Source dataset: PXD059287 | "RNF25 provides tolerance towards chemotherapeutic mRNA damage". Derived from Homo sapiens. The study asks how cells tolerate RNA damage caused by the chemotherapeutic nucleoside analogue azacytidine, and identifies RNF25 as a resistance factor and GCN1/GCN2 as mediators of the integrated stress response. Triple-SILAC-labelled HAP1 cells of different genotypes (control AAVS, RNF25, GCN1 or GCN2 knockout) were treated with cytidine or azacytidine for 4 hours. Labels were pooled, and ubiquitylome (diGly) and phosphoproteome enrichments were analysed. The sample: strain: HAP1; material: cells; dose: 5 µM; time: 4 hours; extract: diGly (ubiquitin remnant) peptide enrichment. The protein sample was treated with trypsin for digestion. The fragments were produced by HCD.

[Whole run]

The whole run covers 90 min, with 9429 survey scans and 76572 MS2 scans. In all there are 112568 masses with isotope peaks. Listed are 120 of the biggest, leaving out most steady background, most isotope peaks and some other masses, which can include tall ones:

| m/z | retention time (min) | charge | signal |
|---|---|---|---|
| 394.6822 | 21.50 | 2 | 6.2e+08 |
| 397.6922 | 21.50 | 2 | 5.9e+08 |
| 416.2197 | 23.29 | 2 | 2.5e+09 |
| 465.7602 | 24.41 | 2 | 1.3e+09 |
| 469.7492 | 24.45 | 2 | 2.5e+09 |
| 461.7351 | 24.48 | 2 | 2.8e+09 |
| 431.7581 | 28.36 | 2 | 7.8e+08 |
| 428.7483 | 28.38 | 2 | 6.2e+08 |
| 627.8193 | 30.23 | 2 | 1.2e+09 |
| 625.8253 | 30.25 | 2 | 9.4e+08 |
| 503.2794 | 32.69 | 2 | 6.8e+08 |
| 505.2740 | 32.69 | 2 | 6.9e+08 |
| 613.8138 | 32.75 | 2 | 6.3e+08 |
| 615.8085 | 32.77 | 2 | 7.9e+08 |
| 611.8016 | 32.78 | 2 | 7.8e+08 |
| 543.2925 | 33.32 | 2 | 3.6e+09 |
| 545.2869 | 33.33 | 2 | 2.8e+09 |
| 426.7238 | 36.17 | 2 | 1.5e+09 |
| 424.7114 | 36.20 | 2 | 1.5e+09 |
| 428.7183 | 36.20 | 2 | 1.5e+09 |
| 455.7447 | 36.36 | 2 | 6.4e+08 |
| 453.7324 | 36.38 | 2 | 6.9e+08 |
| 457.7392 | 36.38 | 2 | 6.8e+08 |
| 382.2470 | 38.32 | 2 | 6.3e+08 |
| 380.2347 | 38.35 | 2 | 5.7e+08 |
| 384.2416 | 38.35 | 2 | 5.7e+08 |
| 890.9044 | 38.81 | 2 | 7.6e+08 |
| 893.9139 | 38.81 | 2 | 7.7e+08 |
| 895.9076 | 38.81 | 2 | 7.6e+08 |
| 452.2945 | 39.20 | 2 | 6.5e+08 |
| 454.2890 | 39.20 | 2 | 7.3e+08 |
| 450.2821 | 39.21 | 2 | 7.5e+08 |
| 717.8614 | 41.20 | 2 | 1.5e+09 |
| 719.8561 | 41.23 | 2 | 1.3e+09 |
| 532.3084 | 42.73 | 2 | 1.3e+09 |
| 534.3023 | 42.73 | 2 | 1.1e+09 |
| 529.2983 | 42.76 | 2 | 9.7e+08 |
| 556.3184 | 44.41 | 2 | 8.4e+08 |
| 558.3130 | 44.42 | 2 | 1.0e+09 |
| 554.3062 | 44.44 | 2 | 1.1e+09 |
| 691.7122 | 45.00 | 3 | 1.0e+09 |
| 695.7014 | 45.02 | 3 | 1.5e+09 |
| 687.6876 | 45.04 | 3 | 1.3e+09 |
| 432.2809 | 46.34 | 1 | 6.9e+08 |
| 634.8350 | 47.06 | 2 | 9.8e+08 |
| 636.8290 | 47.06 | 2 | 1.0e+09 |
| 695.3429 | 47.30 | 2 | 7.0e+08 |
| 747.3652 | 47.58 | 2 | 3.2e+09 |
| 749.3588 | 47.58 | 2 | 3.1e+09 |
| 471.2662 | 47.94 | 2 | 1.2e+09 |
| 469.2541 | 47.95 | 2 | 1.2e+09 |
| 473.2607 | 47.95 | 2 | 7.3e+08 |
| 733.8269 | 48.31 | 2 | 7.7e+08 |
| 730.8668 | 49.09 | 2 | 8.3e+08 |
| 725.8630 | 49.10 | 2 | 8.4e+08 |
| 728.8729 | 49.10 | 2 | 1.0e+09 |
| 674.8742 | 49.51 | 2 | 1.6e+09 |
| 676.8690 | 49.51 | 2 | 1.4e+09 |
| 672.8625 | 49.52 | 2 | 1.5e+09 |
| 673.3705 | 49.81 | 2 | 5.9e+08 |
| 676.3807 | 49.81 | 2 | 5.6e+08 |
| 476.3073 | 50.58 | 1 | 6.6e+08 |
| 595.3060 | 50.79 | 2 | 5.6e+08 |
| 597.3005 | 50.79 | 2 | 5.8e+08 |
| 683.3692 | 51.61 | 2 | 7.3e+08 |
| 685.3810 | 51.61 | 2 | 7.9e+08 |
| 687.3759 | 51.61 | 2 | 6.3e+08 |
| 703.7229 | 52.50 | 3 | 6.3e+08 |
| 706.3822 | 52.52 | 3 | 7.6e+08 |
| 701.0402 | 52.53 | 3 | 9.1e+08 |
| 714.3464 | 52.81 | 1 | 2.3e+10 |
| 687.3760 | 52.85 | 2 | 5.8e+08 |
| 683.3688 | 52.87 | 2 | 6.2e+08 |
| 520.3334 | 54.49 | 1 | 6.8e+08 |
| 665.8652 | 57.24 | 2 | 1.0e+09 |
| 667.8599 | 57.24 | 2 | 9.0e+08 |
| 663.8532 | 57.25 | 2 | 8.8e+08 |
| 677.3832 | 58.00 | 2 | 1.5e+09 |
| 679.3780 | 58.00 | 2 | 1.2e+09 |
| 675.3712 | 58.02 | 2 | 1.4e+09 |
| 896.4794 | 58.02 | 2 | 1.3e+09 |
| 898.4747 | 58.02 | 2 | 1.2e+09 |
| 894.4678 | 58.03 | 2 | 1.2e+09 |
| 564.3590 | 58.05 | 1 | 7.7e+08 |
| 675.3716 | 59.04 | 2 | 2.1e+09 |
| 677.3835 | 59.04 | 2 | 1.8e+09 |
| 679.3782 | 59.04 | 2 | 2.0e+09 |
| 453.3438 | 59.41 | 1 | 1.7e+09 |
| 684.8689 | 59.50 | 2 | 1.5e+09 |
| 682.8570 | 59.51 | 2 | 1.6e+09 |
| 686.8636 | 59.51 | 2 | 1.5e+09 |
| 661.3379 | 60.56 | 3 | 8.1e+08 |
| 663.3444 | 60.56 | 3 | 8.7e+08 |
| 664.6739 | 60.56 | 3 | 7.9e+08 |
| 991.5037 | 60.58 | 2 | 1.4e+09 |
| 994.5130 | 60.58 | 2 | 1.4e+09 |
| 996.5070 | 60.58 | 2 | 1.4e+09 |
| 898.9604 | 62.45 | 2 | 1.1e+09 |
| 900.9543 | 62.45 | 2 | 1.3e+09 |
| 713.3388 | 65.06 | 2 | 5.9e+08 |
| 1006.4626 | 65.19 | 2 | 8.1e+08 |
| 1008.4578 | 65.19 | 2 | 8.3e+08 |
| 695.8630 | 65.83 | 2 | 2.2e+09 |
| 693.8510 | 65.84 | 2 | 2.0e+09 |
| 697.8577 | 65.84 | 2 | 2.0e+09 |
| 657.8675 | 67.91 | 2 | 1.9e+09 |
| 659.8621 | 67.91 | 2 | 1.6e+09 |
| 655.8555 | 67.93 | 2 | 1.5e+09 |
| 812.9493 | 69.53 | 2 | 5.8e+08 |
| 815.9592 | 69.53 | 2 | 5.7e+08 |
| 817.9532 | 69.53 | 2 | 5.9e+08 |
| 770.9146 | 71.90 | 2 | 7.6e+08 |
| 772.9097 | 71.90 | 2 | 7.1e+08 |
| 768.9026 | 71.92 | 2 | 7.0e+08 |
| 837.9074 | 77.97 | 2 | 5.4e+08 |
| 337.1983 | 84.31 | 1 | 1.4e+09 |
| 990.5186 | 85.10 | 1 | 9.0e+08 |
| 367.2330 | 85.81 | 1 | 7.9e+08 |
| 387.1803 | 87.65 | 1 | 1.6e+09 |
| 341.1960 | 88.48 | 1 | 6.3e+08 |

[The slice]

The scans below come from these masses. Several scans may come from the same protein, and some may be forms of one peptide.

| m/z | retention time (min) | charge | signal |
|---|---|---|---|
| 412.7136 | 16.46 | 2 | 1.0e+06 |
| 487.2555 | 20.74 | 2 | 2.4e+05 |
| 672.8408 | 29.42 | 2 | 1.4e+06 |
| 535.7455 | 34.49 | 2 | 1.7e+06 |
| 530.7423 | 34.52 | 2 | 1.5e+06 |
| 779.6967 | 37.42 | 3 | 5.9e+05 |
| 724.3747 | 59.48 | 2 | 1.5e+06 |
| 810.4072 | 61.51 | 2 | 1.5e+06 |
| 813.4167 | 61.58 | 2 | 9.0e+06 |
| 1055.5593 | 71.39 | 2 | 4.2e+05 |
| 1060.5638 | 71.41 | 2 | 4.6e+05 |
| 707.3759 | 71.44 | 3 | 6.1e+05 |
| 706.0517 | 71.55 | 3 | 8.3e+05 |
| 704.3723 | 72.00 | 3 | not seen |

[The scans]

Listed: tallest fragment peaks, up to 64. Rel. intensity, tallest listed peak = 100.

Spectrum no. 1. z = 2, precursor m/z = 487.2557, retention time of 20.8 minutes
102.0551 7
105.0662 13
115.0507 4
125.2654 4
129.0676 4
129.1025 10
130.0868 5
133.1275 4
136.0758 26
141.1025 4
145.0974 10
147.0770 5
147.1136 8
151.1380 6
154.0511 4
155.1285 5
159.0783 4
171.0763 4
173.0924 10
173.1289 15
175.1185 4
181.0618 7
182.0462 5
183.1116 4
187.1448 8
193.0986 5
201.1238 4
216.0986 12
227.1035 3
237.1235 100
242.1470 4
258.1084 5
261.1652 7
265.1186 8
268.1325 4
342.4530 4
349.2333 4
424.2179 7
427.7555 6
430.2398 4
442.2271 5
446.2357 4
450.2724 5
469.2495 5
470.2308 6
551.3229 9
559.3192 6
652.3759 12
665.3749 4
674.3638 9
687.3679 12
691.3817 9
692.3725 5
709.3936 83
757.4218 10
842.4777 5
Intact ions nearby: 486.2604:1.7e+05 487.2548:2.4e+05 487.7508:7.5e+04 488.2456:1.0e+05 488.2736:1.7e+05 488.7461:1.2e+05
Ions assigned:
349.2333 y3 +APR(+6.02)
450.2724 y4 +T
551.3229 y5 +T
652.3759 y6 +T
709.3936 y7 +G
265.1186 b2 +TY
261.1652 y2-NH3
691.3817 y7-H2O
692.3725 y7-NH3
237.1235 a2
145.0974 internal-TA-CO
159.0783 internal-GT
173.0924 internal-TA
136.0758 immonium Y
Rank 1: TYGTTTAPR(+6.02)
Estimated probability: 0.99
Alternatives: none

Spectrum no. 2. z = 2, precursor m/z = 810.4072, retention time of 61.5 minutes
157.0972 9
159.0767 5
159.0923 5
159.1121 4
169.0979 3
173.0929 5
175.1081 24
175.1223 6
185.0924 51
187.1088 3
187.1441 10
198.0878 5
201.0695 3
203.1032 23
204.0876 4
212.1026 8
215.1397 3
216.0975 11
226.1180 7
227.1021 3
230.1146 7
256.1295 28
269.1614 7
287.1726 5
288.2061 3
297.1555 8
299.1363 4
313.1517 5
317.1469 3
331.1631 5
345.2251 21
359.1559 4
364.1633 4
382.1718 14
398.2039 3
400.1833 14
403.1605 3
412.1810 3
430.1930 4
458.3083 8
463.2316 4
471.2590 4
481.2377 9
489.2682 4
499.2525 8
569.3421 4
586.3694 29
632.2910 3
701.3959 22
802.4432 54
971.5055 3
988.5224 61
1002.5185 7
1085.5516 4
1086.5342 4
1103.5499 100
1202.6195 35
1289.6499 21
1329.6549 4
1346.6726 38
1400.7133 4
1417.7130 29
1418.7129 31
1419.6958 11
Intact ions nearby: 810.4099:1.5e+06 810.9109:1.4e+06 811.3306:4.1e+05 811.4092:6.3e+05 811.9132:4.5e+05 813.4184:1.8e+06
Ions assigned:
288.2061 y2 +LR
345.2251 y3 +G
458.3083 y4 +L
586.3694 y5 +Q
701.3959 y6 +D
802.4432 y7 +T
988.5224 y8 +W
1103.5499 y9 +D
1202.6195 y10 +V
1289.6499 y11 +S
1346.6726 y12 +G
1417.7130 y13 +A
203.1032 b2 +TT
331.1631 b4 +AG
632.2910 b7 +SVD
569.3421 y5-NH3
971.5055 y8-NH3
1086.5342 y9-NH3
1329.6549 y12-NH3
185.0924 b2-H2O
256.1295 b3-H2O
313.1517 b4-H2O
400.1833 b5-H2O
499.2525 b6-H2O
175.1081 a2
159.1121 internal-SV-CO
169.0979 internal-SV-H2O
173.0929 internal-TA
187.1088 internal-SV
198.0878 internal-AGS-H2O
212.1026 internal-TAG-H2O
216.0975 internal-AGS
230.1146 internal-TAG
317.1469 internal-TAGS
359.1559 internal-GSVD
403.1605 internal-DWT
159.0923 immonium W
1418.7129 y13 isotope
Rank 1: TTAGSVDWTDQLGLR
Estimated probability: 0.99
Alternatives: none

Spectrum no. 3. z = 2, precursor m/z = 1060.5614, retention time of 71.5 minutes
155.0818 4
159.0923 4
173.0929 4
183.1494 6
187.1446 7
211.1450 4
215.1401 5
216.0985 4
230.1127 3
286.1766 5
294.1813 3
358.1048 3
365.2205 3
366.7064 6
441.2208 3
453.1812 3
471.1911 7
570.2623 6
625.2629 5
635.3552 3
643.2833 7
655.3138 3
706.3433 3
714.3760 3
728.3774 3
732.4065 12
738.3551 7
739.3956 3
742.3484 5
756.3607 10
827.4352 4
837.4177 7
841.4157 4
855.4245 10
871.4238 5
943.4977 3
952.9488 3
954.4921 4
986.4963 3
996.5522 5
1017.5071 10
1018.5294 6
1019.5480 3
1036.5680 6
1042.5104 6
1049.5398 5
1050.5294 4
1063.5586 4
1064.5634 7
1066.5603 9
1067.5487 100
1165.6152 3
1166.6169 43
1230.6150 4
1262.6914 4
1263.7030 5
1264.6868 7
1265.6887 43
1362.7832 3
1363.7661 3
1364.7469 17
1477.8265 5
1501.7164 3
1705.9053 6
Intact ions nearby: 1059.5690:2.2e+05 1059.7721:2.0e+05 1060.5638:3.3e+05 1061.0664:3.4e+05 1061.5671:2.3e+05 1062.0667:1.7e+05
Ions assigned:
871.4238 y8
1067.5487 y10 +PV
1166.6169 y11 +V
1265.6887 y12 +V
1364.7469 y13 +V
1477.8265 y14 +L
1705.9053 y15 +C[+125.0477]
173.0929 b2 +TA
286.1766 b3 +I
643.2833 b5 +EC[+125.0477]
756.3607 b6 +L
855.4245 b7 +V
954.4921 b8 +V
1049.5398 y10-H2O
1050.5294 y10-NH3
155.0818 b2-H2O
625.2629 b5-H2O
738.3551 b6-H2O
837.4177 b7-H2O
827.4352 a7
216.0985 internal-SQ
230.1127 internal-ASA
358.1048 internal-EC[+125.0477]
441.2208 internal-C[+125.0477]LV
453.1812 internal-IEC[+125.0477]-H2O
471.1911 internal-IEC[+125.0477]
570.2623 internal-EC[+125.0477]LV
Rank 1: TAIEC[+125.0477]LVVVPVSQASANQR[+10.0083]
Estimated probability: 0.90
Alternatives: none

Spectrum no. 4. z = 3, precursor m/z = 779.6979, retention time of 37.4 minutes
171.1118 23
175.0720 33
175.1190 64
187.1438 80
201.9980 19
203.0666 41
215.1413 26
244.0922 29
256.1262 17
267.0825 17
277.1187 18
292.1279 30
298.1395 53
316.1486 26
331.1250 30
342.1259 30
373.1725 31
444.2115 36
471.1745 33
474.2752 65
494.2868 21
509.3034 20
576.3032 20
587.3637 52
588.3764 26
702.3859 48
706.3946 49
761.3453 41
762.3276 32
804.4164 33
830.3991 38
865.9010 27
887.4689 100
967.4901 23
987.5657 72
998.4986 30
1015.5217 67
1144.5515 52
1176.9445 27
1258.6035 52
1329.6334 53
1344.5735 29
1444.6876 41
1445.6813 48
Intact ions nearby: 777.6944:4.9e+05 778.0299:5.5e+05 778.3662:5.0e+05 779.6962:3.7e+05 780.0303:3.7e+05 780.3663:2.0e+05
Ions assigned:
175.1190 y1 +R
474.2752 y3 +GK(+114.04)
587.3637 y4 +L
702.3859 y5 +D
887.4689 y7 +GQ
1015.5217 y8 +Q
1144.5515 y9 +E
1258.6035 y10 +N
1329.6334 y11 +A
1444.6876 y12 +D
830.3991 y14++ +SQ
865.9010 y15++ +A
203.0666 b2 +DS
316.1486 b3 +L
373.1725 b4 +G
444.2115 b5 +A
998.4986 y8-NH3
298.1395 b3-H2O
175.0720 a2
171.1118 internal-LG
244.0922 internal-QD
292.1279 internal-GAY
331.1250 internal-SQD
1445.6813 y12 isotope
Rank 1: DSLGAYASQDANEQGQDLGK(+114.04)R
Estimated probability: 0.99
Alternatives: none

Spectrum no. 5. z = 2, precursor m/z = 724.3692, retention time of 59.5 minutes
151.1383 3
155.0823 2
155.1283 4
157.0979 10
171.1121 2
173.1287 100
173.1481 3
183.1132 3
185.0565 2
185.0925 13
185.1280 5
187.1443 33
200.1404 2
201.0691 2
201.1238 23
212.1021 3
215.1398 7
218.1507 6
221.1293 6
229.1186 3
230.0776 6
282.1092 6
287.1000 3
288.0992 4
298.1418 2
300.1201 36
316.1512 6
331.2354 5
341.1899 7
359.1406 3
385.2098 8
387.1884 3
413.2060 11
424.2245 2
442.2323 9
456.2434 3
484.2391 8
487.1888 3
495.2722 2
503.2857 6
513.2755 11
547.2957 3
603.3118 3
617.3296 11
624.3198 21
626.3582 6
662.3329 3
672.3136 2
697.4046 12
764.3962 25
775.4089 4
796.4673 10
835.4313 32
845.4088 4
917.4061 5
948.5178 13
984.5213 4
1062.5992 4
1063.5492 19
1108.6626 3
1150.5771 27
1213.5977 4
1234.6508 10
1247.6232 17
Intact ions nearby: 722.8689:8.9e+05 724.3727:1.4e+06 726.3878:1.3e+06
Ions assigned:
218.1507 y2 +AK
331.2354 y3 +L
503.2857 y5 +GD
617.3296 y6 +N
764.3962 y7 +F
835.4313 y8 +A
948.5178 y9 +L
1063.5492 y10 +D
1150.5771 y11 +S
1247.6232 y12 +P
624.3198 y12++
201.1238 b2 +SL
385.2098 b4 +PS
200.1404 y2-H2O
183.1132 b2-H2O
173.1287 a2
157.0979 internal-PS-CO
185.0925 internal-PS
185.1280 internal-LA
229.1186 internal-DL
282.1092 internal-PSD-H2O
287.1000 internal-NGD
298.1418 internal-SDL-H2O
300.1201 internal-PSD
316.1512 internal-SDL
387.1884 internal-SDLA
413.2060 internal-LPSD
484.2391 internal-PSDLA
Rank 1: SLPSDLAFNGDLAK
Estimated probability: 0.90
Alternatives: none

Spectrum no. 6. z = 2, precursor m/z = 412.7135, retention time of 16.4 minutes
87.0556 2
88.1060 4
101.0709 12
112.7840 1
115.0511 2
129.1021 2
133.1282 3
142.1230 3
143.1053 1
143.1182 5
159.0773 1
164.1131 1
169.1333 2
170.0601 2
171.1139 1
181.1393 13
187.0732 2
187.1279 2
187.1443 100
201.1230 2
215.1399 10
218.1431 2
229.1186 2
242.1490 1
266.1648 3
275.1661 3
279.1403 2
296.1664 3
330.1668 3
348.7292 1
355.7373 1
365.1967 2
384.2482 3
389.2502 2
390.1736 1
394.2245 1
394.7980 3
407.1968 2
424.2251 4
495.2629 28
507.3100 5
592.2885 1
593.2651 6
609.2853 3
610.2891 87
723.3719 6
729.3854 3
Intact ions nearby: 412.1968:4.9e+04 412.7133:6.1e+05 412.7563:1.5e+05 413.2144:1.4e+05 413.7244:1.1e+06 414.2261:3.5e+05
Ions assigned:
181.1393 y1 +R(+6.02)
296.1664 y2 +D
424.2251 y3 +Q
495.2629 y4 +A
610.2891 y5 +D
723.3719 y6 +L
215.1399 b2 +TL
330.1668 b3 +D
164.1131 y1-NH3
279.1403 y2-NH3
407.1968 y3-NH3
593.2651 y5-NH3
187.1443 a2
159.0773 internal-DA-CO
187.0732 internal-DA
201.1230 internal-LD-CO
229.1186 internal-LD
101.0709 immonium Q
Rank 1: TLDAQDR(+6.02)
Estimated probability: 0.99
Alternatives: none

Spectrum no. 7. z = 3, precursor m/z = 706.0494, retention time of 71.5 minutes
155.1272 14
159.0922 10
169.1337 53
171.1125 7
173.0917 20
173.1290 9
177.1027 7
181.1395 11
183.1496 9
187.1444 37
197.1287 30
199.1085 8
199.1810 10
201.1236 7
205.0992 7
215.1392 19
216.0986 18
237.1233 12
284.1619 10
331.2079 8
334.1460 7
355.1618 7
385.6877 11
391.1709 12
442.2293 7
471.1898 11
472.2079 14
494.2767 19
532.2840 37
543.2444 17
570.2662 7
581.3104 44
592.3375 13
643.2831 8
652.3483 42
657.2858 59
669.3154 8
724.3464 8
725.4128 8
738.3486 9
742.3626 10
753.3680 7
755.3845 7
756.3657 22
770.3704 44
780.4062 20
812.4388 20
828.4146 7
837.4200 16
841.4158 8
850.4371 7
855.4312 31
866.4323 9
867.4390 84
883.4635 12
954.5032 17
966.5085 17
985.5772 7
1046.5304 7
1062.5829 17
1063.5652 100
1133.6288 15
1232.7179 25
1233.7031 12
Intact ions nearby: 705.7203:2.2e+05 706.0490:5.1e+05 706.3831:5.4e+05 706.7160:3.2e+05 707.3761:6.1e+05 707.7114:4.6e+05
Relative to scan 3, this peptide measures about 3.98 Da lighter. Shared peaks include that scan's b2, b5, b6, b7 and b8. Moved by the same mass: that scan's y8 to 867.4390, y10 to 1063.5652.
Ions assigned:
181.1395 y1 +R[+6.0201]
494.2767 y4 +ANQ
581.3104 y5 +S
652.3483 y6 +A
780.4062 y7 +Q
867.4390 y8 +S
966.5085 y9 +V
1063.5652 y10 +P
532.2840 y10++
173.0917 b2 +TA
643.2831 b5 +IEC[+125.0477]
756.3657 b6 +L
855.4312 b7 +V
954.5032 b8 +V
1046.5304 y10-NH3
738.3486 b6-H2O
837.4200 b7-H2O
169.1337 internal-VP-CO
197.1287 internal-VP
216.0986 internal-SQ
284.1619 internal-PVS
471.1898 internal-IEC[+125.0477]
Rank 1: TAIEC[+125.0477]LVVVPVSQASANQR[+6.0201]
Estimated probability: 0.90
Alternatives: none

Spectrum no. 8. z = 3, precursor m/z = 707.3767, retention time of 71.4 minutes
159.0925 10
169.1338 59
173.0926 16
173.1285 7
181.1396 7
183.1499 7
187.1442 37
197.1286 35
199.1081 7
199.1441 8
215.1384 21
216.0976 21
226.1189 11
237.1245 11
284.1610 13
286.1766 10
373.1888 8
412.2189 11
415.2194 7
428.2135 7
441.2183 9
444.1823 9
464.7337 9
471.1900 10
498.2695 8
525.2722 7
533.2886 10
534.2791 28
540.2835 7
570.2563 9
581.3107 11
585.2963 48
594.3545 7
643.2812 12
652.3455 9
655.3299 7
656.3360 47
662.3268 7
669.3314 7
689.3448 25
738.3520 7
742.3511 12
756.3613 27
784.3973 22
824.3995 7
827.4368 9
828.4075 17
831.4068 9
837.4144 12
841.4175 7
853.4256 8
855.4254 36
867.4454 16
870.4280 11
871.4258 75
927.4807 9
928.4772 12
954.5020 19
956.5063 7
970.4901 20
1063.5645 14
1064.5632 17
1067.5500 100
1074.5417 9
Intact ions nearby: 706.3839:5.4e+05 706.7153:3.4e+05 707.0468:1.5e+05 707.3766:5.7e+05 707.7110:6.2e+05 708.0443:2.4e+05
Same neutral mass as scan 3, in a different charge state and at about the same time. The peaks in common include scan 3's b2, b3, b5, b6, b7, b8, y8 and y10.
Ions assigned:
498.2695 y4
585.2963 y5 +S
656.3360 y6 +A
784.3973 y7 +Q
871.4258 y8 +S
970.4901 y9 +V
1067.5500 y10 +P
534.2791 y10++
173.0926 b2 +TA
286.1766 b3 +I
415.2194 b4 +E
643.2812 b5 +C[+125.0477]
756.3613 b6 +L
855.4254 b7 +V
954.5020 b8 +V
853.4256 y8-H2O
525.2722 y10-H2O++
738.3520 b6-H2O
837.4144 b7-H2O
827.4368 a7
169.1338 internal-VP-CO
197.1286 internal-VP
199.1441 internal-VV
216.0976 internal-SQ
284.1610 internal-PVS
412.2189 internal-PVSQ
441.2183 internal-C[+125.0477]LV
471.1900 internal-IEC[+125.0477]
540.2835 internal-C[+125.0477]LVV
570.2563 internal-EC[+125.0477]LV
Rank 1: TAIEC[+125.0477]LVVVPVSQASANQR[+10.0083]
Estimated probability: 0.90
Alternatives: none

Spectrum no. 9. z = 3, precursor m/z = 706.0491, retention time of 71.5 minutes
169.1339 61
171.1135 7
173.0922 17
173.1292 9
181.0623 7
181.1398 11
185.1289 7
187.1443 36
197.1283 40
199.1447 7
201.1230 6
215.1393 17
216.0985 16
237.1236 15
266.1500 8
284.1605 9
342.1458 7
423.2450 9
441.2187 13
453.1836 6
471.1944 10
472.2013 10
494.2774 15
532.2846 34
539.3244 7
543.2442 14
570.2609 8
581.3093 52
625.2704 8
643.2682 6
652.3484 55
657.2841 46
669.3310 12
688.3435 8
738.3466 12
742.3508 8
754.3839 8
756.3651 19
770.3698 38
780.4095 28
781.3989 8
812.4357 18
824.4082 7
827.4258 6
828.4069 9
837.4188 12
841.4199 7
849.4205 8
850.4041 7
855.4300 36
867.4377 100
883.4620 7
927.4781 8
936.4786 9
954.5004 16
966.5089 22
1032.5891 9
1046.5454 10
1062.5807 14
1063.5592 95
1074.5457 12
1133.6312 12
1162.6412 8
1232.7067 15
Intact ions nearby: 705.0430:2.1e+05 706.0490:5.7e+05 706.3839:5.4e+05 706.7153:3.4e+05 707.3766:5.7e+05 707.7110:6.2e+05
The same precursor as scan 7 and at about the same time. Shared peaks include that scan's y4, y5, y6, y7, y8, y9, y10 and y10++.
Ions assigned:
181.1398 y1 +R[+6.0201]
423.2450 y3 +NQ
494.2774 y4 +A
581.3093 y5 +S
652.3484 y6 +A
780.4095 y7 +Q
867.4377 y8 +S
966.5089 y9 +V
1063.5592 y10 +P
532.2846 y10++
1162.6412 y11 +V
173.0922 b2 +TA
643.2682 b5 +IEC[+125.0477]
756.3651 b6 +L
855.4300 b7 +V
954.5004 b8 +V
849.4205 y8-H2O
850.4041 y8-NH3
1046.5454 y10-NH3
625.2704 b5-H2O
738.3466 b6-H2O
837.4188 b7-H2O
936.4786 b8-H2O
169.1339 internal-VP-CO
185.1289 internal-AI
197.1283 internal-VP
199.1447 internal-VV
216.0985 internal-SQ
266.1500 internal-PVS-H2O
284.1605 internal-PVS
441.2187 internal-C[+125.0477]LV
453.1836 internal-IEC[+125.0477]-H2O
471.1944 internal-IEC[+125.0477]
570.2609 internal-EC[+125.0477]LV
Rank 1: TAIEC[+125.0477]LVVVPVSQASANQR[+6.0201]
Estimated probability: 0.90
Alternatives: none

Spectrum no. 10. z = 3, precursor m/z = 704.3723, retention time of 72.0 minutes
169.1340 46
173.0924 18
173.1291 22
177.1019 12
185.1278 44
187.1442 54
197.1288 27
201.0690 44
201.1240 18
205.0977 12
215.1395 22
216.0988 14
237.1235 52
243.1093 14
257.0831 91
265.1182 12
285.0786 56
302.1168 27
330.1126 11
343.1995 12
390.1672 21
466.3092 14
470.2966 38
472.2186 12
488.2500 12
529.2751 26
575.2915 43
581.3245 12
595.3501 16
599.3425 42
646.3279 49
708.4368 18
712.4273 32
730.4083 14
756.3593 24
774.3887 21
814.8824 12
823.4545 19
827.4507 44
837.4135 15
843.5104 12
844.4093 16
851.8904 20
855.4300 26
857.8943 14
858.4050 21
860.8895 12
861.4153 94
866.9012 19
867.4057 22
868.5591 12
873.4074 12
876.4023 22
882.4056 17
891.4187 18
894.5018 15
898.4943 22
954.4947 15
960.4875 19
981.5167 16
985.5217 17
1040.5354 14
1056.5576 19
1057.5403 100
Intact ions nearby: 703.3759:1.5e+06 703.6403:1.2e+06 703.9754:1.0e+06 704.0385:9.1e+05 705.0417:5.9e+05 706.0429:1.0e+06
Ions assigned:
575.2915 y5
646.3279 y6 +A
774.3887 y7 +Q
861.4153 y8 +S
960.4875 y9 +V
1057.5403 y10 +P
529.2751 y10++
173.0924 b2 +TA
756.3593 b6
855.4300 b7 +V
954.4947 b8 +V
837.4135 b7-H2O
Rank 1: TAIEC[+125.0477]LVVVPVSQASANQR isolated at M+1
Estimated probability: 0.90
Alternatives: none

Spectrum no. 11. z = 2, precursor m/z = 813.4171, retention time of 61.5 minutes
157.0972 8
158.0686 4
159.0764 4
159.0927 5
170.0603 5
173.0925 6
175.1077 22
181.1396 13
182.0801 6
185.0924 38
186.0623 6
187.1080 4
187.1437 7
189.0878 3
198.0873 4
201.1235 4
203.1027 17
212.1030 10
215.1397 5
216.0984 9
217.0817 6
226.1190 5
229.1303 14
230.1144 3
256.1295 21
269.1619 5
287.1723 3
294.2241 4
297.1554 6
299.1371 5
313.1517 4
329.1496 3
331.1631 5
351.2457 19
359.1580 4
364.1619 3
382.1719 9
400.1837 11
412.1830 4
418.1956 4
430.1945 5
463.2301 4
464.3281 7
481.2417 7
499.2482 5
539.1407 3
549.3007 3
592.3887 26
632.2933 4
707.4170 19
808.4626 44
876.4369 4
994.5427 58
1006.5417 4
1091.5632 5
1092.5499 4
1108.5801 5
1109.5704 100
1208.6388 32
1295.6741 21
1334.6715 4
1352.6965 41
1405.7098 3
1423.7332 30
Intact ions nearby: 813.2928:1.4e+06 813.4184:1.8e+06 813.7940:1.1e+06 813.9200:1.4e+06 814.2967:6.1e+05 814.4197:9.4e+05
Against scan 2, the neutral mass is about 6.02 Da heavier. Shared peaks include that scan's b2, b4 and b7. Moved by the same mass: that scan's y2 to 294.2241, y3 to 351.2457, y4 to 464.3281, y5 to 592.3887, y6 to 707.4170.
Ions assigned:
181.1396 y1 +R(+6.02)
294.2241 y2 +L
351.2457 y3 +G
464.3281 y4 +L
592.3887 y5 +Q
707.4170 y6 +D
808.4626 y7 +T
994.5427 y8 +W
1109.5704 y9 +D
1208.6388 y10 +V
1295.6741 y11 +S
1352.6965 y12 +G
1423.7332 y13 +A
203.1027 b2 +TT
331.1631 b4 +AG
418.1956 b5 +S
632.2933 b7 +VD
1091.5632 y9-H2O
1092.5499 y9-NH3
1405.7098 y13-H2O
185.0924 b2-H2O
256.1295 b3-H2O
313.1517 b4-H2O
400.1837 b5-H2O
499.2482 b6-H2O
175.1077 a2
173.0925 internal-TA
187.1080 internal-SV
189.0878 internal-TD-CO
198.0873 internal-AGS-H2O
212.1030 internal-TAG-H2O
216.0984 internal-AGS
217.0817 internal-TD
230.1144 internal-TAG
359.1580 internal-GSVD
159.0927 immonium W
Rank 1: TTAGSVDWTDQLGLR(+6.02)
Estimated probability: 0.99
Alternatives: none

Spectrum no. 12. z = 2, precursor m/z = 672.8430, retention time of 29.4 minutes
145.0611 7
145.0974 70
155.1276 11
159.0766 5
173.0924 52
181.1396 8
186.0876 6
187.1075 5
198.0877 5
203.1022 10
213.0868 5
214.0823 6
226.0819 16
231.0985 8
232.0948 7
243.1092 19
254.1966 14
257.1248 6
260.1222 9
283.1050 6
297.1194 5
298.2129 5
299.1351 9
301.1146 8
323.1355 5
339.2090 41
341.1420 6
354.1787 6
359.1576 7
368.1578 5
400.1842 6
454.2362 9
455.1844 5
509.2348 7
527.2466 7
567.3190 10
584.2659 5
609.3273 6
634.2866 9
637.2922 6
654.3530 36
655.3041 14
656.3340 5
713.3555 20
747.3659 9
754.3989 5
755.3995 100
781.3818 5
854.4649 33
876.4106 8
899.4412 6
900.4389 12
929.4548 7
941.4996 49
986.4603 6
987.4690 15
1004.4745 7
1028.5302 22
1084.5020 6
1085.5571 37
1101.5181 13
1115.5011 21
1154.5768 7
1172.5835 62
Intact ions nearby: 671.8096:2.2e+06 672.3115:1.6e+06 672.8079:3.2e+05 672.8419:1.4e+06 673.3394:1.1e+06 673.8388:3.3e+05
Ions assigned:
181.1396 y1 +R(+6.02)
339.2090 y3 +GT
454.2362 y4 +D
567.3190 y5 +L
654.3530 y6 +S
755.3995 y7 +T
854.4649 y8 +V
941.4996 y9 +S
1028.5302 y10 +S
1085.5571 y11 +G
1172.5835 y12 +S
173.0924 b2 +TA
260.1222 b3 +S
1154.5768 y12-H2O
299.1351 b4-H2O
145.0974 a2
145.0611 internal-SG
159.0766 internal-AS
187.1075 internal-SV
214.0823 internal-SGS-H2O
232.0948 internal-SGS
Rank 1: TASGSSVTSLDGTR(+6.02)
Estimated probability: 0.99
Alternatives: none

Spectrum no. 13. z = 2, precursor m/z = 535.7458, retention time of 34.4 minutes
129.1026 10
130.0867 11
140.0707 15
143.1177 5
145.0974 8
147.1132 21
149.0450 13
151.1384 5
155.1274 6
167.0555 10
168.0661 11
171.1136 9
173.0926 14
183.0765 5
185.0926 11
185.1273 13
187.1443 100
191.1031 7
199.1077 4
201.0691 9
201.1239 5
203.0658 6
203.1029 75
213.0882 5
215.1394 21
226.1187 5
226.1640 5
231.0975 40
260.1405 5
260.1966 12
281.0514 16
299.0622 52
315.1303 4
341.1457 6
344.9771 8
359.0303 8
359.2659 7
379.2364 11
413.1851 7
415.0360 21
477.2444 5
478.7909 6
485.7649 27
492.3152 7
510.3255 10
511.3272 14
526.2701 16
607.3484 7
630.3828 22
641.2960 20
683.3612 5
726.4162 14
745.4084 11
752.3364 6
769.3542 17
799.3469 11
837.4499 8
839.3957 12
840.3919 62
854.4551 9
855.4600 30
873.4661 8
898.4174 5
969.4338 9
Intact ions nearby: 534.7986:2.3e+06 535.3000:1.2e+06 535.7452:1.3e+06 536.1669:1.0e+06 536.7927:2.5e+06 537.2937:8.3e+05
Ions assigned:
185.1273 y1 +R[+10.0083]
413.1851 y2 +C[+125.0477]
526.2701 y3 +L
641.2960 y4 +D
769.3542 y5 +Q
840.3919 y6 +A
969.4338 y7 +E
231.0975 b2 +TE
213.0882 b2-H2O
203.1029 a2
315.1303 internal-AQD
Rank 1: TEAQDLC[+125.0477]R[+10.0083]
Estimated probability: 0.90
Alternatives: none

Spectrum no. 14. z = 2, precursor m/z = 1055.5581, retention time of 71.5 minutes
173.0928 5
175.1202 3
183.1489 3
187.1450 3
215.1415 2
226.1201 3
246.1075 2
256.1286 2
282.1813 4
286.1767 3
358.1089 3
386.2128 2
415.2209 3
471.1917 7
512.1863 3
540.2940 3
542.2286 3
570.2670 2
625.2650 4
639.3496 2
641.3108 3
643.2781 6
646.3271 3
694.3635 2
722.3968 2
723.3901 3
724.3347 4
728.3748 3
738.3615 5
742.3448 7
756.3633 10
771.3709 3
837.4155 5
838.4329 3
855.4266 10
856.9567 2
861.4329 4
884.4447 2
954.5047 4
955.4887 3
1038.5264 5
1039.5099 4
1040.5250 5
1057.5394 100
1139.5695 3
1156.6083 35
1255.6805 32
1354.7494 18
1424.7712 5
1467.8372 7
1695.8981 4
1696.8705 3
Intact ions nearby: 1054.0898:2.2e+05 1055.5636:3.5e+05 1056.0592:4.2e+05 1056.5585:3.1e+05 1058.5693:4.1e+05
Against scan 9, the neutral mass is about 6.02 Da lighter. The peaks in common include that scan's b2, b5, b6, b7 and b8. Moved by the same mass: scan 9's y1 to 175.1202, y6 to 646.3271, y8 to 861.4329, y10 to 1057.5394, y11 to 1156.6083.
Ions assigned:
175.1202 y1 +R
646.3271 y6
861.4329 y8 +SQ
1057.5394 y10 +PV
1156.6083 y11 +V
1255.6805 y12 +V
1354.7494 y13 +V
1467.8372 y14 +L
1695.8981 y15 +C[+125.0477]
173.0928 b2 +TA
286.1767 b3 +I
415.2209 b4 +E
643.2781 b5 +C[+125.0477]
756.3633 b6 +L
855.4266 b7 +V
954.5047 b8 +V
1040.5250 y10-NH3
1139.5695 y11-NH3
625.2650 b5-H2O
738.3615 b6-H2O
837.4155 b7-H2O
358.1089 internal-EC[+125.0477]
471.1917 internal-IEC[+125.0477]
542.2286 internal-AIEC[+125.0477]
Rank 1: TAIEC[+125.0477]LVVVPVSQASANQR
Estimated probability: 0.90
Alternatives: none

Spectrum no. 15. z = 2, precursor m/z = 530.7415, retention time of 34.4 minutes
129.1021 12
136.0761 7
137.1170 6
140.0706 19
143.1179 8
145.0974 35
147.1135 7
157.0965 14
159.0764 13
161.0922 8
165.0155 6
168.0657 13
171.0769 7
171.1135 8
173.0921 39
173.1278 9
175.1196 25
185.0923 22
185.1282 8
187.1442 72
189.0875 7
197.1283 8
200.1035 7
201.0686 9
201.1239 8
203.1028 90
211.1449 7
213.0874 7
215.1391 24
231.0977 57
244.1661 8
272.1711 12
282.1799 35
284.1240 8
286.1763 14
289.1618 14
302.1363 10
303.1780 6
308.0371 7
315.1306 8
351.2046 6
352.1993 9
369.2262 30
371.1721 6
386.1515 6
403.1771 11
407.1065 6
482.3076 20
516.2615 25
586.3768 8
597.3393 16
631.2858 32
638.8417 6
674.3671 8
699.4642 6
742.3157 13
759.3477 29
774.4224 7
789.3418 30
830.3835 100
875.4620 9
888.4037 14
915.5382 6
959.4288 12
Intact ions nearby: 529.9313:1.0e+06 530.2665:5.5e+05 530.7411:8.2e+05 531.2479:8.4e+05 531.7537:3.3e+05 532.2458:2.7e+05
Compared with scan 13, the neutral mass is about 10.01 Da lighter. Shared peaks include scan 13's b2. Shifted by that mass: scan 13's y1 to 175.1196, y2 to 403.1771, y3 to 516.2615, y4 to 631.2858, y5 to 759.3477.
Ions assigned:
175.1196 y1 +R
403.1771 y2 +C[+125.0477]
516.2615 y3 +L
631.2858 y4 +D
759.3477 y5 +Q
830.3835 y6 +A
959.4288 y7 +E
231.0977 b2 +TE
302.1363 b3 +A
386.1515 y2-NH3
742.3157 y5-NH3
371.1721 y5-H2O++
213.0874 b2-H2O
284.1240 b3-H2O
203.1028 a2
315.1306 internal-AQD
Rank 1: TEAQDLC[+125.0477]R
Estimated probability: 0.90
Alternatives: none

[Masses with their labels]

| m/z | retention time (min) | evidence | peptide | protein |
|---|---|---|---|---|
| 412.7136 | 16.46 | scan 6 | TLDAQDR(+6.02) | TNKS1BP1 |
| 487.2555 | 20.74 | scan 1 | TYGTTTAPR(+6.02) | TNKS1BP1 |
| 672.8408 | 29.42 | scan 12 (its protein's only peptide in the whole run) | TASGSSVTSLDGTR(+6.02) | NDRG1 (rests on one peptide) |
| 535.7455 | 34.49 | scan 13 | TEAQDLC[+125.0477]R[+10.0083] | TNKS1BP1 |
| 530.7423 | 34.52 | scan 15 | TEAQDLC[+125.0477]R | TNKS1BP1 |
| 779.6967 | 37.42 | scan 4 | DSLGAYASQDANEQGQDLGK(+114.04)R | TNKS1BP1 |
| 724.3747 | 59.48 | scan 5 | SLPSDLAFNGDLAK | TNKS1BP1 |
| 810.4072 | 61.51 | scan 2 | TTAGSVDWTDQLGLR | TNKS1BP1 |
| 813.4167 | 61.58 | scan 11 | TTAGSVDWTDQLGLR(+6.02) | TNKS1BP1 |
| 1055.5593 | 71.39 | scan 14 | TAIEC[+125.0477]LVVVPVSQASANQR | DHX35 |
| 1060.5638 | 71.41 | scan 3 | TAIEC[+125.0477]LVVVPVSQASANQR[+10.0083] | DHX35 |
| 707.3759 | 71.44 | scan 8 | TAIEC[+125.0477]LVVVPVSQASANQR[+10.0083] | DHX35 |
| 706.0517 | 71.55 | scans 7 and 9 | TAIEC[+125.0477]LVVVPVSQASANQR[+6.0201] | DHX35 |
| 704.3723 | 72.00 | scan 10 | TAIEC[+125.0477]LVVVPVSQASANQR isolated at M+1 | DHX35 |

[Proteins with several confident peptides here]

- Scans 1, 2, 4, 5, 6, 11, 13 and 15: 6 peptides of 182 kDa tankyrase-1-binding protein (TNKS1BP1, Q9C0C2). These scans cover residues 201-209, 244-257, 663-670, 892-912, 969-975 and 1154-1168 of its 1729 residues.